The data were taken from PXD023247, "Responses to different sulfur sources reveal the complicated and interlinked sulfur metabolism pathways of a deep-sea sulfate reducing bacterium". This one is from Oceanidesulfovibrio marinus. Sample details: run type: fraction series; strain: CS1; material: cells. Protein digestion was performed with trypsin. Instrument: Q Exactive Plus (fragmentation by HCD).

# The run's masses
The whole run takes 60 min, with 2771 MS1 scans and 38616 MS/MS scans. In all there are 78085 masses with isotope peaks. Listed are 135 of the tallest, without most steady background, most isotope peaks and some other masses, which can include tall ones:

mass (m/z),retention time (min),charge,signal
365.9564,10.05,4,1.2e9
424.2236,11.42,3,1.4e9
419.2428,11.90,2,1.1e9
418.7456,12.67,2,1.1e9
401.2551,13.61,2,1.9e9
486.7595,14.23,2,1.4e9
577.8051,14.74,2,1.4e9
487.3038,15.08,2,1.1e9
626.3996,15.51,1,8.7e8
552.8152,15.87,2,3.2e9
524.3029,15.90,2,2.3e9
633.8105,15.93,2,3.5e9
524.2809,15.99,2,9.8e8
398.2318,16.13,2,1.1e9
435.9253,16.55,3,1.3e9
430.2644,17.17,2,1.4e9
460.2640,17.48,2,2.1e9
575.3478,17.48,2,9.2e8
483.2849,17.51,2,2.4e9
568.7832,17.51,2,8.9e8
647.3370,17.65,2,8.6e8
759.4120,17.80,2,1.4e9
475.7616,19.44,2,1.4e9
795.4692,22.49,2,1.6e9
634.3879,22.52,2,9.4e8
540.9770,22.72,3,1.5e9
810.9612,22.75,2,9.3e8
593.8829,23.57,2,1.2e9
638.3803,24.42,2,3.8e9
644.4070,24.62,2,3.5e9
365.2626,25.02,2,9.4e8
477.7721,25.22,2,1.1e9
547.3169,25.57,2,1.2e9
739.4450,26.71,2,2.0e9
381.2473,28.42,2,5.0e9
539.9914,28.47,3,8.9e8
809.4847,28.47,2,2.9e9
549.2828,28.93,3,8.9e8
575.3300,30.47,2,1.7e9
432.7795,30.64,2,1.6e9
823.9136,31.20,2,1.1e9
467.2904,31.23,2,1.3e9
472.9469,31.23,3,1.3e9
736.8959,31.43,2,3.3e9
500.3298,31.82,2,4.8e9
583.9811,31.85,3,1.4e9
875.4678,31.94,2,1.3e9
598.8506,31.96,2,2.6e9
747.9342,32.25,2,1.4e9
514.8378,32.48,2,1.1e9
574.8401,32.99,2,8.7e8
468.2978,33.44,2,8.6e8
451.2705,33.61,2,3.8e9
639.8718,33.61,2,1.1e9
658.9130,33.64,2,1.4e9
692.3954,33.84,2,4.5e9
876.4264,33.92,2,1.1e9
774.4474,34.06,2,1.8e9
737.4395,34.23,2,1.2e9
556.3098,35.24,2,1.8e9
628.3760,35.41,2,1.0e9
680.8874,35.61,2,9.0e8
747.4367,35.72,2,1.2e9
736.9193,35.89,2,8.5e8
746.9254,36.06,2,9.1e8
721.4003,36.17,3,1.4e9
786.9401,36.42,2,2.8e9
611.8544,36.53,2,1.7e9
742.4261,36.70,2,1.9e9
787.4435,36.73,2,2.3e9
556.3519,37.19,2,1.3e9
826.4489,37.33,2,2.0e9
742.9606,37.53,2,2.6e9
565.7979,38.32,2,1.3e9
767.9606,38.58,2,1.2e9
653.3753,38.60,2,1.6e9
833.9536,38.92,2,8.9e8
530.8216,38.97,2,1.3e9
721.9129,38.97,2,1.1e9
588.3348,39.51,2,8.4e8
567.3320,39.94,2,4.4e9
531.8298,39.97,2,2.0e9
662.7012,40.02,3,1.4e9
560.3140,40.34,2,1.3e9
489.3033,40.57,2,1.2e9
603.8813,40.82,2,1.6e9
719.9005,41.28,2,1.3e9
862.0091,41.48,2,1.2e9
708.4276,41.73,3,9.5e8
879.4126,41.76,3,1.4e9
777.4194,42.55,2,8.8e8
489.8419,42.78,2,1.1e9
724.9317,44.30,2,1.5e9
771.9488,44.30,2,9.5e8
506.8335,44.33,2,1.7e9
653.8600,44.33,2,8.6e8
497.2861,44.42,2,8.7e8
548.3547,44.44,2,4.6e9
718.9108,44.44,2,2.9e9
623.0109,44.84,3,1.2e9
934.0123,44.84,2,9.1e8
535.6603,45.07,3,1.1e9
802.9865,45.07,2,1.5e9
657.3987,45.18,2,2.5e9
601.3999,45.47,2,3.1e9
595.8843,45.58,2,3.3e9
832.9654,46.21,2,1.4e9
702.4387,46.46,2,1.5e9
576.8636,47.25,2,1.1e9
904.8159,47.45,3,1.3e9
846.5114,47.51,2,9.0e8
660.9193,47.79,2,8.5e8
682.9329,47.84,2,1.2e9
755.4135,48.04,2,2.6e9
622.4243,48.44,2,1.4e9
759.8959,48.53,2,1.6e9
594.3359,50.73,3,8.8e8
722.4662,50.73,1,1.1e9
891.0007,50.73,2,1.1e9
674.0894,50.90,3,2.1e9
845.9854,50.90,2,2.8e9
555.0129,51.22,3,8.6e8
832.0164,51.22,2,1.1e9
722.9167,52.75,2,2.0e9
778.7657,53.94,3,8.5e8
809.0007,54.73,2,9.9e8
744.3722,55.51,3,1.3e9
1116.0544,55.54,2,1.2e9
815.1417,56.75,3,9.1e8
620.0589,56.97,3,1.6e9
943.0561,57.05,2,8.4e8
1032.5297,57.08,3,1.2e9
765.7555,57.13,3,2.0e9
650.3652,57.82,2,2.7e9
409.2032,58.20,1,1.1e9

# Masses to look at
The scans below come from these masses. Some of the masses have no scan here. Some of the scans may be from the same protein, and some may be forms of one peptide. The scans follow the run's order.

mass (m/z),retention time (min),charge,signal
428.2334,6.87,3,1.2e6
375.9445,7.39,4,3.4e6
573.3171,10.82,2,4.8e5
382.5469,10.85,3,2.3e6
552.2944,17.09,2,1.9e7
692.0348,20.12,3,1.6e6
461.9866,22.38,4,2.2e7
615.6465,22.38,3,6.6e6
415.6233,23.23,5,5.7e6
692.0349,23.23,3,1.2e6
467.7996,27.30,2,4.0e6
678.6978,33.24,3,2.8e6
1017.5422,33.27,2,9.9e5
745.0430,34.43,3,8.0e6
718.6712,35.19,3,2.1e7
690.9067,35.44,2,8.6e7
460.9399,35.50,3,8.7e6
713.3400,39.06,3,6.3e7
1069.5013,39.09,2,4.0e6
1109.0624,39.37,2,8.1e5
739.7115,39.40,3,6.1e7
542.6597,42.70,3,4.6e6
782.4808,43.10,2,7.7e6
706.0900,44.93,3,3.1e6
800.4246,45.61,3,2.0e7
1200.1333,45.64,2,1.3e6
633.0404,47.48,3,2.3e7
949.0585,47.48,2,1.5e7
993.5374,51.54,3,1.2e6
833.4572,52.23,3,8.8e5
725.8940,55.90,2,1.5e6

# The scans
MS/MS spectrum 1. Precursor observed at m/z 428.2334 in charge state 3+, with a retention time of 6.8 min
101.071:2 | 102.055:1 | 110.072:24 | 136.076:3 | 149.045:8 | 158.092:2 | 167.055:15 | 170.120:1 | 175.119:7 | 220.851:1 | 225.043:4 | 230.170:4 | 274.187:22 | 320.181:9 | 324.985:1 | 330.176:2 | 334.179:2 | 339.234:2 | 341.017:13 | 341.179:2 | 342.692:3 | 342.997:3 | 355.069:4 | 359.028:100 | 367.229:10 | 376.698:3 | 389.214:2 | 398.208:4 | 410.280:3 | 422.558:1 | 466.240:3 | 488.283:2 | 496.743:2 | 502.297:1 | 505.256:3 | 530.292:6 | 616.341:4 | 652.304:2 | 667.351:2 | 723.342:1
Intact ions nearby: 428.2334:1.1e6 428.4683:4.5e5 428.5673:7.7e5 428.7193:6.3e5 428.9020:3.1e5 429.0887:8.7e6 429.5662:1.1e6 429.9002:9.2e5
Proposed peptides: {"(tmt)-HYHQVDVR": "99%"}
From: Malate synthase G (glcB, A0ABX6NK01)
Peaks accounted for: 101.071 -> Imm-Q | 110.072 -> Imm-H | 136.076 -> Imm-Y | 158.092 -> y1-17 | 175.119 -> y1 | 230.170 -> cleaved tag | 274.187 -> y2 | 334.179 -> b3(2+) | 339.234 -> a1 | 367.229 -> b1 | 389.214 -> y3 | 398.208 -> b4(2+) | 422.558 -> parent-17(3+) | 488.283 -> y4 | 496.743 -> b6-17(2+) | 502.297 -> a2 | 505.256 -> b6(2+) | 530.292 -> b2 | 616.341 -> y5 | 667.351 -> b3

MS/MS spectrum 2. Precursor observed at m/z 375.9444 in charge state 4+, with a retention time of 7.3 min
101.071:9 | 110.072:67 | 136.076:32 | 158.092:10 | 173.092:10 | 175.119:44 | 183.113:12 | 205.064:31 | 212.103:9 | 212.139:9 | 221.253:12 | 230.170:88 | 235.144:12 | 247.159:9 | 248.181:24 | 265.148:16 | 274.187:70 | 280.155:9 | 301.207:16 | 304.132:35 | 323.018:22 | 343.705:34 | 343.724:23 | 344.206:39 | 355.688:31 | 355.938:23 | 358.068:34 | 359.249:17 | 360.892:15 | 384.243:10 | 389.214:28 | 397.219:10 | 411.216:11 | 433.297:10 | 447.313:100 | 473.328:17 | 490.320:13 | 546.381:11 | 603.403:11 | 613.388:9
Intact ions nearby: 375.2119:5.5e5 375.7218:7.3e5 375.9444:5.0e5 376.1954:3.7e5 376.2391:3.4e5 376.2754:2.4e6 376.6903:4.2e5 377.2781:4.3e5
Proposed peptides: {"(tmt)-AM(ox)HYHQVDVR": "30%"}
From: Malate synthase G (glcB, A0ABX6NK01), if the peptide is right
Peaks accounted for: 101.071 -> Imm-Q | 110.072 -> Imm-H | 136.076 -> Imm-Y | 158.092 -> y1-17 | 175.119 -> y1 | 230.170 -> cleaved tag | 274.187 -> y2 | 301.207 -> b1 | 384.243 -> b2-64 | 389.214 -> y3

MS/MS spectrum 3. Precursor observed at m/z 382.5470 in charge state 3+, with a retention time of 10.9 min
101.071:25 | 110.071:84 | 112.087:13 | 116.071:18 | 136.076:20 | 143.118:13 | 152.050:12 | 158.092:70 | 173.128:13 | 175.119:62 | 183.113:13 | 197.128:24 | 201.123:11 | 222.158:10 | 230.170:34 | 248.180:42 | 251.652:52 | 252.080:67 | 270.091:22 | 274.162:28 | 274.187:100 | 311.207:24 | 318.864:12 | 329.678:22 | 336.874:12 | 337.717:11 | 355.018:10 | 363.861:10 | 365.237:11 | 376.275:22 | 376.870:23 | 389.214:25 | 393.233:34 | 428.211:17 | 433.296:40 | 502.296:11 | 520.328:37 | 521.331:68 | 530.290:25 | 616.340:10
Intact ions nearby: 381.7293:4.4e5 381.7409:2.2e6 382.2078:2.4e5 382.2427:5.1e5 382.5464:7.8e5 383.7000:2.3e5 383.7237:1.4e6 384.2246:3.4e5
Against scan 1, the neutral mass is about 137.06 Da lighter. The peaks in common include scan 1's y1, y2, y3 and y5. Shifted by that mass, divided by the ion's charge: that scan's b2 to 393.233 (b1 here), b3 to 530.290 (b2 here), b4(2+) to 329.678 (b3(2+) here).
Proposed peptides: {"(tmt)-YHQVDVR": "99%"}
From: Malate synthase G (glcB, A0ABX6NK01)
Peaks accounted for: 101.071 -> Imm-Q | 110.071 -> Imm-H | 112.087 -> Imm-R-17 | 136.076 -> Imm-Y | 158.092 -> y1-17 | 175.119 -> y1 | 230.170 -> cleaved tag | 274.187 -> y2 | 329.678 -> b3(2+) | 365.237 -> a1 | 376.870 -> parent-17(3+) | 389.214 -> y3 | 393.233 -> b1 | 428.211 -> b5-17(2+) | 502.296 -> a2 | 530.290 -> b2 | 616.340 -> y5

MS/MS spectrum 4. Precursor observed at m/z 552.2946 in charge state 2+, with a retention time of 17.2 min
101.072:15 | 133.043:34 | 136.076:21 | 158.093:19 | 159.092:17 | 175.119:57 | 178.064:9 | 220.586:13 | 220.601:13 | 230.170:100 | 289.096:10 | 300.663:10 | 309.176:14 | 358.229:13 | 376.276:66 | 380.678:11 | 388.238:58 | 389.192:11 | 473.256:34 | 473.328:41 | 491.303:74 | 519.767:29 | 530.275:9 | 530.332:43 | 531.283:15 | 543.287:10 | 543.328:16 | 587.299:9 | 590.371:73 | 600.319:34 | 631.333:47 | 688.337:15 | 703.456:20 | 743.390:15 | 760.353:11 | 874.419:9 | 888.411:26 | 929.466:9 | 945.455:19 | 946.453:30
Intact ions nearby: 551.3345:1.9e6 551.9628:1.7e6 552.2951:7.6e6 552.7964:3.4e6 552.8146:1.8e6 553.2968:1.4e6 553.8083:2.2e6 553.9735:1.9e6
Proposed peptides: {"(tmt)-WGTGPGGSR": "75%"}
From: Pyridoxal phosphate-dependent aminotransferase family protein (DQK91_13205, A0A6P1ZG08), if the peptide is right
Peaks accounted for: 158.093 -> y1-17 | 159.092 -> Imm-W | 175.119 -> y1 | 230.170 -> cleaved tag | 473.256 -> y5 | 530.275 -> y6 | 543.287 -> parent-18(2+) | 631.333 -> b4 | 688.337 -> y8 | 929.466 -> b8

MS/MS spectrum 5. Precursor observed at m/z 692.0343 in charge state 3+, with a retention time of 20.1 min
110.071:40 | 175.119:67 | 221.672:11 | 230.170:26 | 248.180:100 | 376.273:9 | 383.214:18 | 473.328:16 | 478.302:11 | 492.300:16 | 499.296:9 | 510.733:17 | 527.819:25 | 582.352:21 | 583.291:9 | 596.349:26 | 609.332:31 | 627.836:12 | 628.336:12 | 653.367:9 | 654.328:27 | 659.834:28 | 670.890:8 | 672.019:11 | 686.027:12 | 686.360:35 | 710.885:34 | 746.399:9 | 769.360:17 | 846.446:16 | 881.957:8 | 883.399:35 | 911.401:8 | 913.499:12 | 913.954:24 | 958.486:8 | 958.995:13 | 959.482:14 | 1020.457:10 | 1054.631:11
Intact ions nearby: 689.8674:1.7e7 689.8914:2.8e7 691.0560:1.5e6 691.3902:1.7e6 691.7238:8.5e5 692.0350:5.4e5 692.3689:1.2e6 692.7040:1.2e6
Proposed peptides: {"(tmt)-ARITYFAHNDAAEAHR selected as M+2": "80%"}
From: Pyridoxal phosphate-dependent aminotransferase family protein (DQK91_13205, A0A6P1ZG08), if the peptide is right
Peaks accounted for: 110.071 -> Imm-H | 175.119 -> y1 | 230.170 -> cleaved tag | 383.214 -> y3 | 510.733 -> y9(2+) | 583.291 -> y5 | 654.328 -> y6 | 769.360 -> y7 | 883.399 -> y8 | 1020.457 -> y9

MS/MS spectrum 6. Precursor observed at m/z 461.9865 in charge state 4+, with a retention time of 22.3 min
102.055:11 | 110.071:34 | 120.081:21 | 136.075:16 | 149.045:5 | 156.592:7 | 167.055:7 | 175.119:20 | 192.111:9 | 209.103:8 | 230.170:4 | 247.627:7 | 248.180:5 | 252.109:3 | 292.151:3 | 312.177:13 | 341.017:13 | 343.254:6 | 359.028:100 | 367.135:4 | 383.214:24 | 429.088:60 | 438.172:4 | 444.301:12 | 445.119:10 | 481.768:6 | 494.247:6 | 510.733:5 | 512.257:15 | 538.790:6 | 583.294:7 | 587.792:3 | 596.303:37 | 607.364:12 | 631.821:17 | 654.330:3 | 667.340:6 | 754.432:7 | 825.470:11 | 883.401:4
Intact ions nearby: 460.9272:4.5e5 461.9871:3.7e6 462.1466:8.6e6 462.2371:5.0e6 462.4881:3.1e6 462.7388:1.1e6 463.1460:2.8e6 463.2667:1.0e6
Proposed peptides: {"(tmt)-ITYFAHNDAAEAHR": "99%"}
From: Pyridoxal phosphate-dependent aminotransferase family protein (DQK91_13205, A0A6P1ZG08)
Peaks accounted for: 102.055 -> Imm-E | 110.071 -> Imm-H | 120.081 -> Imm-F | 136.075 -> Imm-Y | 156.592 -> y2(2+) | 175.119 -> y1 | 192.111 -> y3(2+) | 209.103 -> int(AH) | 230.170 -> cleaved tag | 247.627 -> y4-18(2+) | 252.109 -> int(HN) | 292.151 -> y5(2+) | 312.177 -> y2 | 343.254 -> b1 | 367.135 -> int(HND) | 383.214 -> y3 | 438.172 -> int(AHND) | 444.301 -> b2 | 481.768 -> b6(2+) | 494.247 -> y4-18 | 510.733 -> y9(2+) | 512.257 -> y4 | 538.790 -> b7(2+) | 583.294 -> y5 | 587.792 -> b8-17(2+) | 596.303 -> b8(2+) | 607.364 -> b3 | 631.821 -> b9(2+) | 654.330 -> y6 | 667.340 -> b10(2+) | 754.432 -> b4 | 825.470 -> b5 | 883.401 -> y8

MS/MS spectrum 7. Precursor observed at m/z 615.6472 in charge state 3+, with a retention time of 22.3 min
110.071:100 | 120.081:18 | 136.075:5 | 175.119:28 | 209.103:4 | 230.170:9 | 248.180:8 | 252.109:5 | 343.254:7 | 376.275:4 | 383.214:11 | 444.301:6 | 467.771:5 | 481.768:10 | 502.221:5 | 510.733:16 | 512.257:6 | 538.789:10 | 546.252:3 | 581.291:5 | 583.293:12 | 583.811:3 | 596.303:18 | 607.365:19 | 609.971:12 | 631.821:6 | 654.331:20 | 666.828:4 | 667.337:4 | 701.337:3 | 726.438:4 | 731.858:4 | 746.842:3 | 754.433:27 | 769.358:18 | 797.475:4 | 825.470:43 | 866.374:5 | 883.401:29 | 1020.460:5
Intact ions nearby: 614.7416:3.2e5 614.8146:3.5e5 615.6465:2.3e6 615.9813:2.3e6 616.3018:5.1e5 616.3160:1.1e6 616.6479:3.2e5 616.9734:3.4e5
The same neutral mass as scan 6, at another charge and at about the same time. The peaks in common include that scan's b10(2+), y1, y3, y4, y5, y6, y8 and y9(2+).
Proposed peptides: {"(tmt)-ITYFAHNDAAEAHR": "99%"}
From: Pyridoxal phosphate-dependent aminotransferase family protein (DQK91_13205, A0A6P1ZG08)
Peaks accounted for: 110.071 -> Imm-H | 120.081 -> Imm-F | 136.075 -> Imm-Y | 175.119 -> y1 | 209.103 -> int(AH) | 230.170 -> cleaved tag | 252.109 -> int(HN) | 343.254 -> b1 | 383.214 -> y3 | 444.301 -> b2 | 481.768 -> b6(2+) | 502.221 -> y9-17(2+) | 510.733 -> y9(2+) | 512.257 -> y4 | 538.789 -> b7(2+) | 546.252 -> y10(2+) | 583.293 -> y5 | 596.303 -> b8(2+) | 607.365 -> b3 | 609.971 -> parent-17(3+) | 631.821 -> b9(2+) | 654.331 -> y6 | 667.337 -> b10(2+) | 726.438 -> a4 | 731.858 -> b11(2+) | 754.433 -> b4 | 769.358 -> y7 | 797.475 -> a5 | 825.470 -> b5 | 866.374 -> y8-17 | 883.401 -> y8 | 1020.460 -> y9

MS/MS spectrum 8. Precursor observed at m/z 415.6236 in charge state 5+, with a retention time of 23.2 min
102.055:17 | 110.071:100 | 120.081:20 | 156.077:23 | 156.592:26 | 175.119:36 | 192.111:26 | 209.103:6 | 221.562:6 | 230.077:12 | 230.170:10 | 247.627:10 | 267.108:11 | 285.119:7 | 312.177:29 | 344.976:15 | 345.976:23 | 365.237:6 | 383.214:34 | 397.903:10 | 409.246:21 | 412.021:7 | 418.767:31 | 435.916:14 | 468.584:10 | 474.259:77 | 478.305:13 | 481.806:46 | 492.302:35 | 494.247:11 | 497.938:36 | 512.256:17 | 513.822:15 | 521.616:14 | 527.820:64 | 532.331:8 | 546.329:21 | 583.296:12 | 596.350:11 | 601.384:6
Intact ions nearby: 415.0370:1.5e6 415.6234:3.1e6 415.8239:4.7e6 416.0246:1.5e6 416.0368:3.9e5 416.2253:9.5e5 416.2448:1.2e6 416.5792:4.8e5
Proposed peptides: not identified

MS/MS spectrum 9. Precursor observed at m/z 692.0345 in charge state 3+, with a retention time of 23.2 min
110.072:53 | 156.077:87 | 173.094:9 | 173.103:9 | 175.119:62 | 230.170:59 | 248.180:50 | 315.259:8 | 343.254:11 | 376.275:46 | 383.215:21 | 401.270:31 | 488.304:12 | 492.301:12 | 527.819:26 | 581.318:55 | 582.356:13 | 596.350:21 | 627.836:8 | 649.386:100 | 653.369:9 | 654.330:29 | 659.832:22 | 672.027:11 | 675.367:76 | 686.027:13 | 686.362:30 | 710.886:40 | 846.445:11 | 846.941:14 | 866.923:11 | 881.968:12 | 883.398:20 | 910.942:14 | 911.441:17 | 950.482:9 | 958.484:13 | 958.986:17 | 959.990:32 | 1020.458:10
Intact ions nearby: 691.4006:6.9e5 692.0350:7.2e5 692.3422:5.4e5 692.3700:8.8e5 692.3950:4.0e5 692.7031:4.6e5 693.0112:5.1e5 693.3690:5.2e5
Proposed peptides: {"(tmt)-ARITYFAHNDAAEAHR selected as M+2": "60%"}
From: Pyridoxal phosphate-dependent aminotransferase family protein (DQK91_13205, A0A6P1ZG08), if the peptide is right
Peaks accounted for: 110.072 -> Imm-H | 175.119 -> y1 | 230.170 -> cleaved tag | 383.215 -> y3 | 654.330 -> y6 | 883.398 -> y8 | 1020.458 -> y9

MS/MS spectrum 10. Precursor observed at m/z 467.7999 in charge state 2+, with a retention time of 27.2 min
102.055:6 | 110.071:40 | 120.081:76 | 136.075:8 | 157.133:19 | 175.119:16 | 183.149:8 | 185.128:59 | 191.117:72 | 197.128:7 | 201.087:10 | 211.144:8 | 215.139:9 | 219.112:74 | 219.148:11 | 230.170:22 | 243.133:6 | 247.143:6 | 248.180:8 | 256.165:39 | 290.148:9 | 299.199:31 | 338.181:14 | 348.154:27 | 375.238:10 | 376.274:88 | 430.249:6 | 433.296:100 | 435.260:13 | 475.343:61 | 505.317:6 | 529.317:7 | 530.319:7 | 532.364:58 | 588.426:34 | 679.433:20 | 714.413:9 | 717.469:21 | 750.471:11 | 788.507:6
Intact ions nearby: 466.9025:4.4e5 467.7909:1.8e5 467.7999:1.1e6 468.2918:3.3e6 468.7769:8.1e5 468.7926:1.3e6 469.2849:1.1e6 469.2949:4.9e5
Proposed peptides: {"LAAFVGK(tmt)": "98%"}
From: Pyridoxal phosphate-dependent aminotransferase family protein (DQK91_13205, A0A6P1ZG08)
Peaks accounted for: 120.081 -> Imm-F | 157.133 -> a2 | 185.128 -> b2 | 191.117 -> int(AF-28) | 219.112 -> int(AF) | 219.148 -> int(FV-28) | 230.170 -> cleaved tag | 247.143 -> int(FV) | 256.165 -> b3 | 290.148 -> int(AAF) | 376.274 -> y1 | 433.296 -> y2 | 532.364 -> y3 | 679.433 -> y4 | 750.471 -> y5

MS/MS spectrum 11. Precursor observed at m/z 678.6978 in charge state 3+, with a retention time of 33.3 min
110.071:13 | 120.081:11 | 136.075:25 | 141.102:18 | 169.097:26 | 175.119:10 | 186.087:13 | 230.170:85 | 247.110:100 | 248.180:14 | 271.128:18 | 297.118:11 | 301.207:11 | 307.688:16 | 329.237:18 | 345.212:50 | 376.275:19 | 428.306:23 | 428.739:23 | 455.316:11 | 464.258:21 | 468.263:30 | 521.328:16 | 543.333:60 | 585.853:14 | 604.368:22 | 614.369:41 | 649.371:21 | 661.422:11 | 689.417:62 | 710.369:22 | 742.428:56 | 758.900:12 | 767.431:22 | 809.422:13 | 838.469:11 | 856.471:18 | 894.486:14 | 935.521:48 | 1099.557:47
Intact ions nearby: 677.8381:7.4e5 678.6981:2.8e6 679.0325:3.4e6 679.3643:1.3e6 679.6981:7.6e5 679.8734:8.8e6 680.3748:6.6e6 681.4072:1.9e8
Proposed peptides: {"(tmt)-VVDAQNAGDPAYK(tmt)PM": "99%"}
From: Malate synthase G (glcB, A0ABX6NK01)
Peaks accounted for: 136.075 -> Imm-Y | 141.102 -> int(PA-28) | 169.097 -> int(PA) | 186.087 -> int(NA) | 230.170 -> cleaved tag | 247.110 -> y2 | 329.237 -> b1 | 428.306 -> b2 | 455.316 -> int(K(tmt)P) | 468.263 -> y6(2+) | 521.328 -> int(YK(tmt)) | 543.333 -> b3 | 604.368 -> y3 | 614.369 -> b4 | 689.417 -> int(PAYK(tmt)) | 742.428 -> b5 | 767.431 -> y4 | 838.469 -> y5 | 856.471 -> b6 | 894.486 -> b13(2+) | 935.521 -> y6 | 1099.557 -> b9

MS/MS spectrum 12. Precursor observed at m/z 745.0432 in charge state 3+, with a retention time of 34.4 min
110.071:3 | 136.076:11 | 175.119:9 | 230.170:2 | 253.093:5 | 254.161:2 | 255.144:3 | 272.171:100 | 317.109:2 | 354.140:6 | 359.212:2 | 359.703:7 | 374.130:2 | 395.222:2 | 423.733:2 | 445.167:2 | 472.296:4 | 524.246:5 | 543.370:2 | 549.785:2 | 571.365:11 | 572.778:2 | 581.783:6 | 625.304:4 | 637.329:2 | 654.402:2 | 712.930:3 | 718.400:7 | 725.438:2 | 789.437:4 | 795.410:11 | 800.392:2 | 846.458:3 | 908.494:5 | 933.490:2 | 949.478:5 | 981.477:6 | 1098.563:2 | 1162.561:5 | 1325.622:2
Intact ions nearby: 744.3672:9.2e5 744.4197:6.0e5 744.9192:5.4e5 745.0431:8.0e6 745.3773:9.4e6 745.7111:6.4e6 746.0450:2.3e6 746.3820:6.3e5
Proposed peptides: {"(tmt)-ELVM(ox)AGSNDYLGLTHDPR": "99%"}
From: Pyridoxal phosphate-dependent aminotransferase family protein (DQK91_13205, A0A6P1ZG08)
Peaks accounted for: 110.071 -> Imm-H | 136.076 -> Imm-Y | 175.119 -> y1 | 230.170 -> cleaved tag | 253.093 -> int(HD) | 254.161 -> y2-18 | 255.144 -> y2-17 | 272.171 -> y2 | 317.109 -> int(SND) | 354.140 -> int(THD) | 359.212 -> b1 | 374.130 -> int(GSND) | 472.296 -> b2 | 543.370 -> a3 | 571.365 -> b3 | 625.304 -> y5 | 654.402 -> b4-64 | 718.400 -> b4 | 725.438 -> b5-64 | 789.437 -> b5 | 795.410 -> y7 | 846.458 -> b6 | 908.494 -> y8 | 933.490 -> b7 | 981.477 -> b16(2+) | 1098.563 -> b9-64 | 1162.561 -> b9 | 1325.622 -> b10

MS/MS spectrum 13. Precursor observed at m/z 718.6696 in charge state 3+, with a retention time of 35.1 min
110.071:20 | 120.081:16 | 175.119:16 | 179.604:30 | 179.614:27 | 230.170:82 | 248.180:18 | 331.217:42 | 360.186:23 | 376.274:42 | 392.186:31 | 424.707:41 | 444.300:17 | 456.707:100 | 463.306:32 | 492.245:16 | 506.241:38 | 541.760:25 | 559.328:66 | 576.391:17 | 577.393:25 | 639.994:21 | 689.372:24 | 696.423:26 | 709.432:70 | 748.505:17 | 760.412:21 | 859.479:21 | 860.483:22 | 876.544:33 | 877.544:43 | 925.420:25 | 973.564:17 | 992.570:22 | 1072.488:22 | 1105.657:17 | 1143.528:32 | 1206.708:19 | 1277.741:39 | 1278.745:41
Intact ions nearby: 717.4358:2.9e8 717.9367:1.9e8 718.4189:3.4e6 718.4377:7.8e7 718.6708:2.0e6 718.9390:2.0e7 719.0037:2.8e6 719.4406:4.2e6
Proposed peptides: {"(tmt)-M(ox)HGPDEVAFNC(cam)ELFSR": "90%"}
From: Malate synthase G (glcB, A0ABX6NK01)
Peaks accounted for: 110.071 -> Imm-H | 120.081 -> Imm-F | 175.119 -> y1 | 230.170 -> cleaved tag | 392.186 -> b5(2+) | 456.707 -> b6(2+) | 506.241 -> b7(2+) | 541.760 -> b8(2+) | 925.420 -> y7 | 1072.488 -> y8 | 1143.528 -> y9

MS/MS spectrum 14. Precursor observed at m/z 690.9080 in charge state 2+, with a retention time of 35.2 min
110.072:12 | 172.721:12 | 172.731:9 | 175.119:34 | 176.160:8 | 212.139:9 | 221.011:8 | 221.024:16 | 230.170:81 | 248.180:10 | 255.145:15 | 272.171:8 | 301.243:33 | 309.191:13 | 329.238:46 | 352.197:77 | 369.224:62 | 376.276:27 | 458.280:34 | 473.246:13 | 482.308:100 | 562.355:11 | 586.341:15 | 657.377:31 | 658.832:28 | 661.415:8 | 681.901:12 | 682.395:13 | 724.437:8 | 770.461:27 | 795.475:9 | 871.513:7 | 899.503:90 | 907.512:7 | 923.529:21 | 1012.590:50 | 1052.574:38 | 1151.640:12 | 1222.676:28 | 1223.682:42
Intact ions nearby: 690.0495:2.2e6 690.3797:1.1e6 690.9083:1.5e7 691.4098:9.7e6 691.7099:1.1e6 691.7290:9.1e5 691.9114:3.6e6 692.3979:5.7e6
Proposed peptides: {"(tmt)-VEQALELPPR": "99%"}
From: Malate synthase G (glcB, A0ABX6NK01)
Peaks accounted for: 175.119 -> y1 | 230.170 -> cleaved tag | 255.145 -> y2-17 | 272.171 -> y2 | 301.243 -> a1 | 329.238 -> b1 | 352.197 -> y3-17 | 369.224 -> y3 | 458.280 -> b2 | 482.308 -> y4 | 586.341 -> b3 | 657.377 -> b4 | 681.901 -> parent-18(2+) | 682.395 -> parent-17(2+) | 724.437 -> y6 | 770.461 -> b5 | 795.475 -> y7 | 871.513 -> a6 | 899.503 -> b6 | 923.529 -> y8 | 1012.590 -> b7 | 1052.574 -> y9

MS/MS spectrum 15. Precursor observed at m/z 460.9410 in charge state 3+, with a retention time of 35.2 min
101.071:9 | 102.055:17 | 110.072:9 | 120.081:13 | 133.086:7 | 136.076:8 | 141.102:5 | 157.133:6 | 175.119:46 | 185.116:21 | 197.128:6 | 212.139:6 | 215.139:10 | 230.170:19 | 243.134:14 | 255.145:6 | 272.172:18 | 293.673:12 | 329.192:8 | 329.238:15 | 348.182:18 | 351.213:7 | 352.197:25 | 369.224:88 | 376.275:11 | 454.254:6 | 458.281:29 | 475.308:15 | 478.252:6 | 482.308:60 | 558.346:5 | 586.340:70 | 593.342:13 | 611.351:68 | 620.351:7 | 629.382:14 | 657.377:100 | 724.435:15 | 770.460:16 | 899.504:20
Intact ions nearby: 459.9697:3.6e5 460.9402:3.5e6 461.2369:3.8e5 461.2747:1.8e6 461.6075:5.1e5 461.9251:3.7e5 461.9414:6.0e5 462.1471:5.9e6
Same neutral mass as scan 14, at another charge and at about the same time. Shared peaks include scan 14's b4, b5, b6, y1, y2, y3, y4 and y6.
Proposed peptides: {"(tmt)-VEQALELPPR": "99%"}
From: Malate synthase G (glcB, A0ABX6NK01)
Peaks accounted for: 101.071 -> Imm-Q | 102.055 -> Imm-E | 175.119 -> y1 | 185.116 -> y3(2+) | 215.139 -> int(LE-28) | 230.170 -> cleaved tag | 243.134 -> int(LE) | 255.145 -> y2-17 | 272.172 -> y2 | 329.238 -> b1 | 351.213 -> y3-18 | 352.197 -> y3-17 | 369.224 -> y3 | 458.281 -> b2 | 482.308 -> y4 | 558.346 -> a3 | 586.340 -> b3 | 593.342 -> y5-18 | 611.351 -> y5 | 629.382 -> a4 | 657.377 -> b4 | 724.435 -> y6 | 770.460 -> b5 | 899.504 -> b6

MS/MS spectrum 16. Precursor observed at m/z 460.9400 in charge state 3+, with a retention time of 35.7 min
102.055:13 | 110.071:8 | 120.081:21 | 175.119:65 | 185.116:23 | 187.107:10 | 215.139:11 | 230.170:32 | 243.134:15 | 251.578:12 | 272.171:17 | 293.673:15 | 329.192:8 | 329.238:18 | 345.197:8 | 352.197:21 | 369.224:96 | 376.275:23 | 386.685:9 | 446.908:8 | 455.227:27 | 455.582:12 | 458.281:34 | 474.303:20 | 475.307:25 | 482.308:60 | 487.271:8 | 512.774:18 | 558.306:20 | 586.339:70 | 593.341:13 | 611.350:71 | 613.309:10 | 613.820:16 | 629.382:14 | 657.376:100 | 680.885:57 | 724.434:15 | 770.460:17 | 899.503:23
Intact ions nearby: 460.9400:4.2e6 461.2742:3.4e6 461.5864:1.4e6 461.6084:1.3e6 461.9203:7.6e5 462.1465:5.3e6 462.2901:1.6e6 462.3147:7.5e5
Same precursor as scan 15. Recurring here: that scan's b6, y1, y2, y3, y3(2+), y4, y5 and y6.
Proposed peptides: {"(tmt)-VEQALELPPR": "99%"}
From: Malate synthase G (glcB, A0ABX6NK01)
Peaks accounted for: 102.055 -> Imm-E | 175.119 -> y1 | 185.116 -> y3(2+) | 215.139 -> int(LE-28) | 230.170 -> cleaved tag | 243.134 -> int(LE) | 272.171 -> y2 | 329.238 -> b1 | 352.197 -> y3-17 | 369.224 -> y3 | 458.281 -> b2 | 482.308 -> y4 | 586.339 -> b3 | 593.341 -> y5-18 | 611.350 -> y5 | 629.382 -> a4 | 657.376 -> b4 | 724.434 -> y6 | 770.460 -> b5 | 899.503 -> b6

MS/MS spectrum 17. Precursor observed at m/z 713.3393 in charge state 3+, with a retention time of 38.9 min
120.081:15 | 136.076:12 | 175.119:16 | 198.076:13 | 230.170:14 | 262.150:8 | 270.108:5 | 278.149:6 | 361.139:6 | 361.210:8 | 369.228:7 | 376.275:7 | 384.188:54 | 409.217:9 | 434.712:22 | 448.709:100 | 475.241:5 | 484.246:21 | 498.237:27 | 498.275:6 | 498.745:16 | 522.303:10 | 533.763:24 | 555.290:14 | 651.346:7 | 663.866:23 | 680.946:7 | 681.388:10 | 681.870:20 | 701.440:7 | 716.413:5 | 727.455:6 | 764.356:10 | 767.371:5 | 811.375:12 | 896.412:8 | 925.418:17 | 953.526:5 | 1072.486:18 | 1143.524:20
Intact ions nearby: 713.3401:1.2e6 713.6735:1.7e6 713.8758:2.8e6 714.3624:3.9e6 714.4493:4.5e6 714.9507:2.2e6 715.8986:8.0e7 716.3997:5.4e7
Compared with scan 13, the neutral mass is about 15.99 Da lighter. The peaks in common include scan 13's y1, y7, y8 and y9. Moved by the same mass, divided by the ion's charge: that scan's b5(2+) to 384.188, b6(2+) to 448.709, b8(2+) to 533.763.
Proposed peptides: {"(tmt)-MHGPDEVAFNC(cam)ELFSR": "99%"}
From: Malate synthase G (glcB, A0ABX6NK01)
Peaks accounted for: 120.081 -> Imm-F | 175.119 -> y1 | 230.170 -> cleaved tag | 262.150 -> y2 | 270.108 -> int(GPD) | 278.149 -> b3(2+) | 361.210 -> b1 | 384.188 -> b5(2+) | 409.217 -> y3 | 448.709 -> b6(2+) | 522.303 -> y4 | 533.763 -> b8(2+) | 555.290 -> b3 | 651.346 -> y5 | 767.371 -> b5 | 811.375 -> y6 | 896.412 -> b6 | 925.418 -> y7 | 1072.486 -> y8 | 1143.524 -> y9

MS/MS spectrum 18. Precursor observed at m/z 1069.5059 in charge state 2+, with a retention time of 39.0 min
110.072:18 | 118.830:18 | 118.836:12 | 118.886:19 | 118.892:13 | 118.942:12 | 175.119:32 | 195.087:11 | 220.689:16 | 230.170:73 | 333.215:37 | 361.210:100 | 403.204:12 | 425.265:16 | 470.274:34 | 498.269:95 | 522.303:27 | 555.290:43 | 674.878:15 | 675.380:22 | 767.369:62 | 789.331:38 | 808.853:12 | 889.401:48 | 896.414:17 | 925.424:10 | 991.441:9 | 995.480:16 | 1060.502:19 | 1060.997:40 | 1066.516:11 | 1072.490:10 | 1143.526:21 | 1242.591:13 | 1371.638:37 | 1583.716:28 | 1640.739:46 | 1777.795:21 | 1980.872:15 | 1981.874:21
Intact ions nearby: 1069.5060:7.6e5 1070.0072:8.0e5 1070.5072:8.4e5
Same neutral mass as scan 17, at another charge and at about the same time. Shared peaks include scan 17's b3, b5, b6, y1, y4, y7, y8 and y9.
Proposed peptides: {"(tmt)-MHGPDEVAFNC(cam)ELFSR": "99%"}
From: Malate synthase G (glcB, A0ABX6NK01)
Peaks accounted for: 110.072 -> Imm-H | 175.119 -> y1 | 195.087 -> int(HG) | 230.170 -> cleaved tag | 333.215 -> a1 | 361.210 -> b1 | 470.274 -> a2 | 498.269 -> b2 | 522.303 -> y4 | 555.290 -> b3 | 767.369 -> b5 | 808.853 -> b12(2+) | 889.401 -> y15(2+) | 896.414 -> b6 | 925.424 -> y7 | 995.480 -> b7 | 1060.502 -> parent-18(2+) | 1060.997 -> parent-17(2+) | 1066.516 -> b8 | 1072.490 -> y8 | 1143.526 -> y9 | 1242.591 -> y10 | 1371.638 -> y11 | 1583.716 -> y13 | 1640.739 -> y14 | 1777.795 -> y15

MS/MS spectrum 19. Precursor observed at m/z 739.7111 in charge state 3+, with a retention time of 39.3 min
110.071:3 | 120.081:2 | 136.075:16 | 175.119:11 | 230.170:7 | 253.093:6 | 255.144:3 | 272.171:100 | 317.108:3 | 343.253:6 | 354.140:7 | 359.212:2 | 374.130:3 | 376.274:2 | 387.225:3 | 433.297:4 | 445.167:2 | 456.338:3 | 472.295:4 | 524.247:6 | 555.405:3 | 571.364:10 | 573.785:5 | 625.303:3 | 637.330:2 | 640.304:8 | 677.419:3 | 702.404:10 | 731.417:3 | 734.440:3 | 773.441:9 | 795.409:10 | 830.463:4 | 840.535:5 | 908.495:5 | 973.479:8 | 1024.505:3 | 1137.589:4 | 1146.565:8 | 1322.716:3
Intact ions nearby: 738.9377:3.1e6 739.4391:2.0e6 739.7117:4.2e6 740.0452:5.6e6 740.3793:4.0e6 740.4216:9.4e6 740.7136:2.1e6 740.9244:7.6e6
Compared with scan 12, this peptide measures about 16.00 Da lighter. The peaks in common include that scan's b1, b2, b3, y1, y2, y5, y7 and y8. Moved by the same mass, divided by the ion's charge: that scan's b4 to 702.404, b5 to 773.441, b6 to 830.463, b9 to 1146.565, b16(2+) to 973.479.
Proposed peptides: {"(tmt)-ELVMAGSNDYLGLTHDPR": "99%"}
From: Pyridoxal phosphate-dependent aminotransferase family protein (DQK91_13205, A0A6P1ZG08)
Peaks accounted for: 110.071 -> Imm-H | 136.075 -> Imm-Y | 175.119 -> y1 | 230.170 -> cleaved tag | 253.093 -> int(HD) | 255.144 -> y2-17 | 272.171 -> y2 | 317.108 -> int(SND) | 354.140 -> int(THD) | 359.212 -> b1 | 374.130 -> int(GSND) | 472.295 -> b2 | 571.364 -> b3 | 625.303 -> y5 | 702.404 -> b4 | 773.441 -> b5 | 795.409 -> y7 | 830.463 -> b6 | 908.495 -> y8 | 973.479 -> b16(2+) | 1146.565 -> b9
Further peaks fit a co-eluting peptide: (tmt)-ILVAVDGSAYSR (2+, m/z 740.42): 456.338 -> b2 | 555.405 -> b3 | 640.304 -> y6 | 840.535 -> b6 | 1024.505 -> y10 | 1137.589 -> y11

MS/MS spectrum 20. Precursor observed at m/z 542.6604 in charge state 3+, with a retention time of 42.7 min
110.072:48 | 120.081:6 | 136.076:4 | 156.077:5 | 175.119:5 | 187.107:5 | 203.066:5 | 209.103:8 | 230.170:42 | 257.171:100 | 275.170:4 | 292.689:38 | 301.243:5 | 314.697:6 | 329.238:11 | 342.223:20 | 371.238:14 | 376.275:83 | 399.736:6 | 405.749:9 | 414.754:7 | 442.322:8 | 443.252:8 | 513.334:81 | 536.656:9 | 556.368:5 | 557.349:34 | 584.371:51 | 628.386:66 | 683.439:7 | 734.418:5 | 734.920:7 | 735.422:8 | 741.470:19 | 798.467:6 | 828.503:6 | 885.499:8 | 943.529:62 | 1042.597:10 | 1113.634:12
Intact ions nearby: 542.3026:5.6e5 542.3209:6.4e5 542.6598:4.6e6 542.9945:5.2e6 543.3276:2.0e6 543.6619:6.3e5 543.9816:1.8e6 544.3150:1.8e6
Proposed peptides: {"(tmt)-VLDALSDVAHK(tmt)": "99%"}
From: Pyridoxal phosphate-dependent aminotransferase family protein (DQK91_13205, A0A6P1ZG08)
Peaks accounted for: 110.072 -> Imm-H | 203.066 -> int(SD) | 209.103 -> int(AH) | 230.170 -> cleaved tag | 257.171 -> y2(2+) | 292.689 -> y3(2+) | 301.243 -> a1 | 329.238 -> b1 | 342.223 -> y4(2+) | 376.275 -> y1 | 399.736 -> y5(2+) | 442.322 -> b2 | 443.252 -> y6(2+) | 513.334 -> y2 | 536.656 -> parent-18(3+) | 557.349 -> b3 | 584.371 -> y3 | 628.386 -> b4 | 683.439 -> y4 | 741.470 -> b5 | 798.467 -> y5 | 828.503 -> b6 | 885.499 -> y6 | 943.529 -> b7 | 1042.597 -> b8 | 1113.634 -> b9

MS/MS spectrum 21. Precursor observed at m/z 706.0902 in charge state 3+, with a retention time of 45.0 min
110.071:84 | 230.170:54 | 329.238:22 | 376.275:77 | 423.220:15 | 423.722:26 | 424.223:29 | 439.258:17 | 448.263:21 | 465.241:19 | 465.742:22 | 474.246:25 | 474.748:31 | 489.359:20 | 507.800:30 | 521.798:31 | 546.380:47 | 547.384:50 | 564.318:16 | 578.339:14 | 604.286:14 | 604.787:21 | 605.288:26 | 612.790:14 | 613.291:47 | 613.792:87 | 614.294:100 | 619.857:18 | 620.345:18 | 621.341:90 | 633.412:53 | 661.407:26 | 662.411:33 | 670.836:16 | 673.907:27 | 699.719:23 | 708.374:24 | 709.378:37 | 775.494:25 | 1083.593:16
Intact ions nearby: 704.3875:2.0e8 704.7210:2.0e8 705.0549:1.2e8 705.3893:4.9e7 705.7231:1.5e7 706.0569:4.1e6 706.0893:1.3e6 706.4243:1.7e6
Proposed peptides: {"(tmt)-AVVHTTGFLTNLGSIK(tmt)": "90%"}
From: Pyridoxal phosphate-dependent aminotransferase family protein (DQK91_13205, A0A6P1ZG08)
Peaks accounted for: 110.071 -> Imm-H | 230.170 -> cleaved tag | 376.275 -> y1 | 439.258 -> b7-18(2+) | 448.263 -> b7(2+) | 489.359 -> y2 | 521.798 -> b8(2+) | 578.339 -> b9(2+) | 619.857 -> b10-18(2+) | 633.412 -> y4

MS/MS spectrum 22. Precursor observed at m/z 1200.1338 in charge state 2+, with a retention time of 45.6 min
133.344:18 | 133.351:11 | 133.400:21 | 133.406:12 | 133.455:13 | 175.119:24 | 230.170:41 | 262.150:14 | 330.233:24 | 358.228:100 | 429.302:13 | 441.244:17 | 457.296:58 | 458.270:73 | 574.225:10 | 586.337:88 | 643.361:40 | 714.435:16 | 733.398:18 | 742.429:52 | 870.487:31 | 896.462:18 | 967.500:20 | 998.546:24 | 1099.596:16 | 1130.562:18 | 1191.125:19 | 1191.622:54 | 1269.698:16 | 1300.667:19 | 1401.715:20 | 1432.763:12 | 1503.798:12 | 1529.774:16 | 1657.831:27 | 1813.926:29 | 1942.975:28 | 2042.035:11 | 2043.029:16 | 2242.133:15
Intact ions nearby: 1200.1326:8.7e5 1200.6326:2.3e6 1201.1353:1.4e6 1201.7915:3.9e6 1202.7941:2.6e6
Proposed peptides: {"(tmt)-QVEGVQQTGLYAYFQPVSR": "99%"}
From: Pyridoxal phosphate-dependent aminotransferase family protein (DQK91_13205, A0A6P1ZG08)
Peaks accounted for: 175.119 -> y1 | 230.170 -> cleaved tag | 262.150 -> y2 | 330.233 -> a1 | 358.228 -> b1 | 429.302 -> a2 | 441.244 -> y4-17 | 457.296 -> b2 | 458.270 -> y4 | 586.337 -> b3 | 643.361 -> b4 | 714.435 -> a5 | 733.398 -> y6 | 742.429 -> b5 | 870.487 -> b6 | 896.462 -> y7 | 967.500 -> y8 | 998.546 -> b7 | 1099.596 -> b8 | 1130.562 -> y9 | 1191.125 -> parent-18(2+) | 1191.622 -> parent-17(2+) | 1269.698 -> b10 | 1300.667 -> y11 | 1401.715 -> y12 | 1432.763 -> b11 | 1503.798 -> b12 | 1529.774 -> y13 | 1657.831 -> y14 | 1813.926 -> b14 | 1942.975 -> y17 | 2042.035 -> y18 | 2043.029 -> y18 M+1

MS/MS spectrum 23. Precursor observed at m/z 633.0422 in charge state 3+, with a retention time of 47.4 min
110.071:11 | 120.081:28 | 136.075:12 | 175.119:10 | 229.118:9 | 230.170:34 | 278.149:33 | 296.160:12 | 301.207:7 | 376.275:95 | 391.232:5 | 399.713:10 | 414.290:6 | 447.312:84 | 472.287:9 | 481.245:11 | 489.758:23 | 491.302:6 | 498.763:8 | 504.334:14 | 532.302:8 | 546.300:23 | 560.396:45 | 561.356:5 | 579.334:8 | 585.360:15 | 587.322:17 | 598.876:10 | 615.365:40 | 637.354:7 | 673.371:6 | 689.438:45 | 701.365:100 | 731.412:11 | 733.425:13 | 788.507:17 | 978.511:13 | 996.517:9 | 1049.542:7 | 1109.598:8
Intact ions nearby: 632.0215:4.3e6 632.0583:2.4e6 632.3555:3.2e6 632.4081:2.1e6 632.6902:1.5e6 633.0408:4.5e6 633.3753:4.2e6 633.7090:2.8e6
Proposed peptides: {"(tmt)-DIENPPTLVELAK(tmt)": "99%"}
From: AraC family transcriptional regulator (DQK91_18670, A0A6P1ZDI3)
Peaks accounted for: 229.118 -> int(VE) | 230.170 -> cleaved tag | 278.149 -> int(PPT-18) | 296.160 -> int(PPT) | 376.275 -> y1 | 447.312 -> y2 | 560.396 -> y3 | 587.322 -> b3 | 598.876 -> y9(2+) | 637.354 -> int(PPTLVE) | 673.371 -> a4 | 689.438 -> y4 | 701.365 -> b4 | 788.507 -> y5 | 978.511 -> b7-18 | 996.517 -> b7 | 1109.598 -> b8

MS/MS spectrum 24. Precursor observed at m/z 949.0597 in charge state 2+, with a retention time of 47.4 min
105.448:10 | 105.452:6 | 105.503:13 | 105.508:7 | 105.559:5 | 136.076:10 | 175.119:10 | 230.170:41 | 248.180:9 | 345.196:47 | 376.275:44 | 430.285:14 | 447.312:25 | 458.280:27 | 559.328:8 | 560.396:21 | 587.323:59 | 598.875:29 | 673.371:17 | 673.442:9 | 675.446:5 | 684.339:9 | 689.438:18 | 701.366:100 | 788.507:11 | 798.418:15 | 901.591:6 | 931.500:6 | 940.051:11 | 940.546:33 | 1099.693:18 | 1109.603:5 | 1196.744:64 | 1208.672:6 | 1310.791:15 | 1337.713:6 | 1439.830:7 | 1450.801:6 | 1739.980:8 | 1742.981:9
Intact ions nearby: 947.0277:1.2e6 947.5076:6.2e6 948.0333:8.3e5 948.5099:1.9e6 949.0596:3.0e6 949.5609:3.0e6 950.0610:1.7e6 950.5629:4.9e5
The same neutral mass as scan 23, at another charge and at about the same time. The peaks in common include that scan's b4, b8, y1, y2, y3, y4, y5 and y9(2+).
Proposed peptides: {"(tmt)-DIENPPTLVELAK(tmt)": "99%"}
From: AraC family transcriptional regulator (DQK91_18670, A0A6P1ZDI3)
Peaks accounted for: 230.170 -> cleaved tag | 345.196 -> b1 | 376.275 -> y1 | 430.285 -> a2 | 447.312 -> y2 | 458.280 -> b2 | 559.328 -> a3 | 560.396 -> y3 | 587.323 -> b3 | 598.875 -> y9(2+) | 673.371 -> a4 | 684.339 -> b4-17 | 689.438 -> y4 | 701.366 -> b4 | 788.507 -> y5 | 798.418 -> b5 | 901.591 -> y6 | 940.051 -> parent-18(2+) | 940.546 -> parent-17(2+) | 1099.693 -> y8 | 1109.603 -> b8 | 1196.744 -> y9 | 1208.672 -> b9 | 1310.791 -> y10 | 1337.713 -> b10 | 1439.830 -> y11 | 1450.801 -> b11

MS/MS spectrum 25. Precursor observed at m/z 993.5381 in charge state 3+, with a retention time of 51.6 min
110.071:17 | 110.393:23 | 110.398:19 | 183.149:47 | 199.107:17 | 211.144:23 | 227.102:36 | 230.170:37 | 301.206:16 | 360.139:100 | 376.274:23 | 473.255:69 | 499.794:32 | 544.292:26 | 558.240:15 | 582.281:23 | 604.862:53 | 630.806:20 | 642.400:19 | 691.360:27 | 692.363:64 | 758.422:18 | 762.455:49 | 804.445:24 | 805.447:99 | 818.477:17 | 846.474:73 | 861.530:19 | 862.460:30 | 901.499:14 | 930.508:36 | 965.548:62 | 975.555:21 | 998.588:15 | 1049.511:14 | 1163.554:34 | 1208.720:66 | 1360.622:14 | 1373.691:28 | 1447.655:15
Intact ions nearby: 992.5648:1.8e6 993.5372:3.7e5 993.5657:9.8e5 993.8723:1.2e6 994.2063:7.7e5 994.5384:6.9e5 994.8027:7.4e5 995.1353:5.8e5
Proposed peptides: {"(tmt)-EIGLC(cam)VDDNDSPIIPIHVGSELK(tmt)": "90%"}
From: Pyridoxal phosphate-dependent aminotransferase family protein (DQK91_13205, A0A6P1ZG08)
Peaks accounted for: 110.071 -> Imm-H | 230.170 -> cleaved tag | 376.274 -> y1 | 499.794 -> y7(2+) | 604.862 -> y9(2+) | 642.400 -> b4 | 762.455 -> y5 | 861.530 -> y6 | 901.499 -> b6 | 998.588 -> y7 | 1208.720 -> y9 | 1360.622 -> b10 | 1447.655 -> b11

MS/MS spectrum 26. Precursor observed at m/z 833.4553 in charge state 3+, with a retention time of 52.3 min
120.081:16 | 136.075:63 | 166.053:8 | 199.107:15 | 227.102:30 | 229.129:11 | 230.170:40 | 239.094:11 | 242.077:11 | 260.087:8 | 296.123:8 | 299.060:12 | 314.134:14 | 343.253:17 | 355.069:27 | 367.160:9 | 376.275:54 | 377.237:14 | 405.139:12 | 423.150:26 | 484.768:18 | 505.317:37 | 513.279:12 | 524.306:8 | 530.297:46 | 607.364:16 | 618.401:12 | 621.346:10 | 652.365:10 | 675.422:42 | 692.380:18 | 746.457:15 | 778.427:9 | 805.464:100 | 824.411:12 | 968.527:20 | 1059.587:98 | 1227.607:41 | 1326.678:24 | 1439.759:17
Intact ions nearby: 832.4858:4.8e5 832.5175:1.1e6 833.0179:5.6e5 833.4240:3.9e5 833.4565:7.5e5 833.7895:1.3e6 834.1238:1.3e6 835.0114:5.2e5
Proposed peptides: {"(tmt)-LYDALYGSDVIPESAGLEK(tmt)": "99%"}
From: Malate synthase G (glcB, A0ABX6NK01)
Peaks accounted for: 136.075 -> Imm-Y | 199.107 -> int(PE-28) | 227.102 -> int(PE) | 230.170 -> cleaved tag | 242.077 -> int(GSD-18) | 260.087 -> int(GSD) | 296.123 -> int(PES-18) | 314.134 -> int(PES) | 343.253 -> b1 | 376.275 -> y1 | 423.150 -> int(YGSD) | 505.317 -> y2 | 530.297 -> y8(2+) | 618.401 -> y3 | 621.346 -> b3 | 675.422 -> y4 | 692.380 -> b4 | 746.457 -> y5 | 805.464 -> b5 | 968.527 -> b6 | 1059.587 -> y8 | 1227.607 -> b9 | 1326.678 -> b10 | 1439.759 -> b11

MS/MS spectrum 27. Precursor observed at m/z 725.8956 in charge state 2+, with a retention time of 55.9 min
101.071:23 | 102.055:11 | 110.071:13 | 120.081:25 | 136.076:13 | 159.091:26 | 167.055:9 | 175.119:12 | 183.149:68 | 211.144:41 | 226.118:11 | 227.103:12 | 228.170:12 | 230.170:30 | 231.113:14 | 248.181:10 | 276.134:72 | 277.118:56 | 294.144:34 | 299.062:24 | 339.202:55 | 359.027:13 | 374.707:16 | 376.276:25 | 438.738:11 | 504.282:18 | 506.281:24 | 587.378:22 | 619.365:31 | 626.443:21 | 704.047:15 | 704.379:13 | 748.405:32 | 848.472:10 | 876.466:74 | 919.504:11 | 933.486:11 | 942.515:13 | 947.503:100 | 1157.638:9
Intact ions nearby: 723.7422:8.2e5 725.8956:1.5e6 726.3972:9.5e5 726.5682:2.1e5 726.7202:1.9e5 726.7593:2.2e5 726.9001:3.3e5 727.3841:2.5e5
Proposed peptides: {"(tmt)-FEIEQAPIQF": "99%"}
From: AraC family transcriptional regulator (DQK91_18670, A0A6P1ZDI3)
Peaks accounted for: 101.071 -> Imm-Q | 102.055 -> Imm-E | 120.081 -> Imm-F | 230.170 -> cleaved tag | 276.134 -> y2-18 | 277.118 -> y2-17 | 294.144 -> y2 | 339.202 -> int(PIQ) | 504.282 -> y4 | 506.281 -> b2 | 619.365 -> b3 | 748.405 -> b4 | 848.472 -> a5 | 876.466 -> b5 | 919.504 -> a6 | 947.503 -> b6 | 1157.638 -> b8

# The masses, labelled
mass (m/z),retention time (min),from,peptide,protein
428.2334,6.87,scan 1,(tmt)-HYHQVDVR,glcB
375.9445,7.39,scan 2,(tmt)-AM(ox)HYHQVDVR (only a guess),"glcB, if the peptide is right"
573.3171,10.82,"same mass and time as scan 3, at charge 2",(tmt)-YHQVDVR,glcB
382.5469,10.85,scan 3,(tmt)-YHQVDVR,glcB
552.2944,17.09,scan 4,(tmt)-WGTGPGGSR (uncertain),"Pyridoxal phosphate-dependent aminotransferase family protein (A0A6P1ZG08), if the peptide is right"
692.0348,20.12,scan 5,(tmt)-ARITYFAHNDAAEAHR selected as M+2 (uncertain),"Pyridoxal phosphate-dependent aminotransferase family protein (A0A6P1ZG08), if the peptide is right"
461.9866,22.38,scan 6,(tmt)-ITYFAHNDAAEAHR,Pyridoxal phosphate-dependent aminotransferase family protein (A0A6P1ZG08)
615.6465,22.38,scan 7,(tmt)-ITYFAHNDAAEAHR,Pyridoxal phosphate-dependent aminotransferase family protein (A0A6P1ZG08)
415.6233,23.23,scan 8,unknown,-
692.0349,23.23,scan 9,(tmt)-ARITYFAHNDAAEAHR selected as M+2 (uncertain),"Pyridoxal phosphate-dependent aminotransferase family protein (A0A6P1ZG08), if the peptide is right"
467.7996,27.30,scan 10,LAAFVGK(tmt),Pyridoxal phosphate-dependent aminotransferase family protein (A0A6P1ZG08)
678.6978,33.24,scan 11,(tmt)-VVDAQNAGDPAYK(tmt)PM,glcB
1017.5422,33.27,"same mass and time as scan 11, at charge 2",(tmt)-VVDAQNAGDPAYK(tmt)PM,glcB
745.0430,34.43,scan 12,(tmt)-ELVM(ox)AGSNDYLGLTHDPR,Pyridoxal phosphate-dependent aminotransferase family protein (A0A6P1ZG08)
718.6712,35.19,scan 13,(tmt)-M(ox)HGPDEVAFNC(cam)ELFSR,glcB
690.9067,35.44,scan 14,(tmt)-VEQALELPPR,glcB
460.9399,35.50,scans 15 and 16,(tmt)-VEQALELPPR,glcB
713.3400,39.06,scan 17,(tmt)-MHGPDEVAFNC(cam)ELFSR,glcB
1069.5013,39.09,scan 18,(tmt)-MHGPDEVAFNC(cam)ELFSR,glcB
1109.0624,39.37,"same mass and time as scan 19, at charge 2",(tmt)-ELVMAGSNDYLGLTHDPR,Pyridoxal phosphate-dependent aminotransferase family protein (A0A6P1ZG08)
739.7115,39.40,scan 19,(tmt)-ELVMAGSNDYLGLTHDPR,Pyridoxal phosphate-dependent aminotransferase family protein (A0A6P1ZG08)
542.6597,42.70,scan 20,(tmt)-VLDALSDVAHK(tmt),Pyridoxal phosphate-dependent aminotransferase family protein (A0A6P1ZG08)
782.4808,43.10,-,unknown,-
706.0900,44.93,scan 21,(tmt)-AVVHTTGFLTNLGSIK(tmt),Pyridoxal phosphate-dependent aminotransferase family protein (A0A6P1ZG08)
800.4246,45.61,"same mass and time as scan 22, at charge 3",(tmt)-QVEGVQQTGLYAYFQPVSR,Pyridoxal phosphate-dependent aminotransferase family protein (A0A6P1ZG08)
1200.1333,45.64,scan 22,(tmt)-QVEGVQQTGLYAYFQPVSR,Pyridoxal phosphate-dependent aminotransferase family protein (A0A6P1ZG08)
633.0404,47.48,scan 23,(tmt)-DIENPPTLVELAK(tmt),AraC family transcriptional regulator (A0A6P1ZDI3)
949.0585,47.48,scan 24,(tmt)-DIENPPTLVELAK(tmt),AraC family transcriptional regulator (A0A6P1ZDI3)
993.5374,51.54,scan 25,(tmt)-EIGLC(cam)VDDNDSPIIPIHVGSELK(tmt),Pyridoxal phosphate-dependent aminotransferase family protein (A0A6P1ZG08)
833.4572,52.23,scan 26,(tmt)-LYDALYGSDVIPESAGLEK(tmt),glcB
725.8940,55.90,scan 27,(tmt)-FEIEQAPIQF,AraC family transcriptional regulator (A0A6P1ZDI3)

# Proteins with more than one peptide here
- Scans 1, 3, 11, 13, 14, 15, 16, 17, 18 and 26: 6 peptides of Malate synthase G (glcB, A0ABX6NK01). These scans cover residues 136-154, 399-424, 553-560 and 667-681 of its 727 residues. Scan 2 may belong here too.
- Scans 6, 7, 10, 12, 19, 20, 21, 22 and 25: 7 peptides of Pyridoxal phosphate-dependent aminotransferase family protein (DQK91_13205, A0A6P1ZG08). These scans cover residues 13-31, 43-60, 96-102, 105-120, 150-163, 317-339 and 385-395 of its 423 residues. Scans 4, 5 and 9 may belong here too.
- Scans 23, 24 and 27: 2 peptides of AraC family transcriptional regulator (DQK91_18670, A0A6P1ZDI3). These scans cover residues 59-68 and 233-245 of its 327 residues.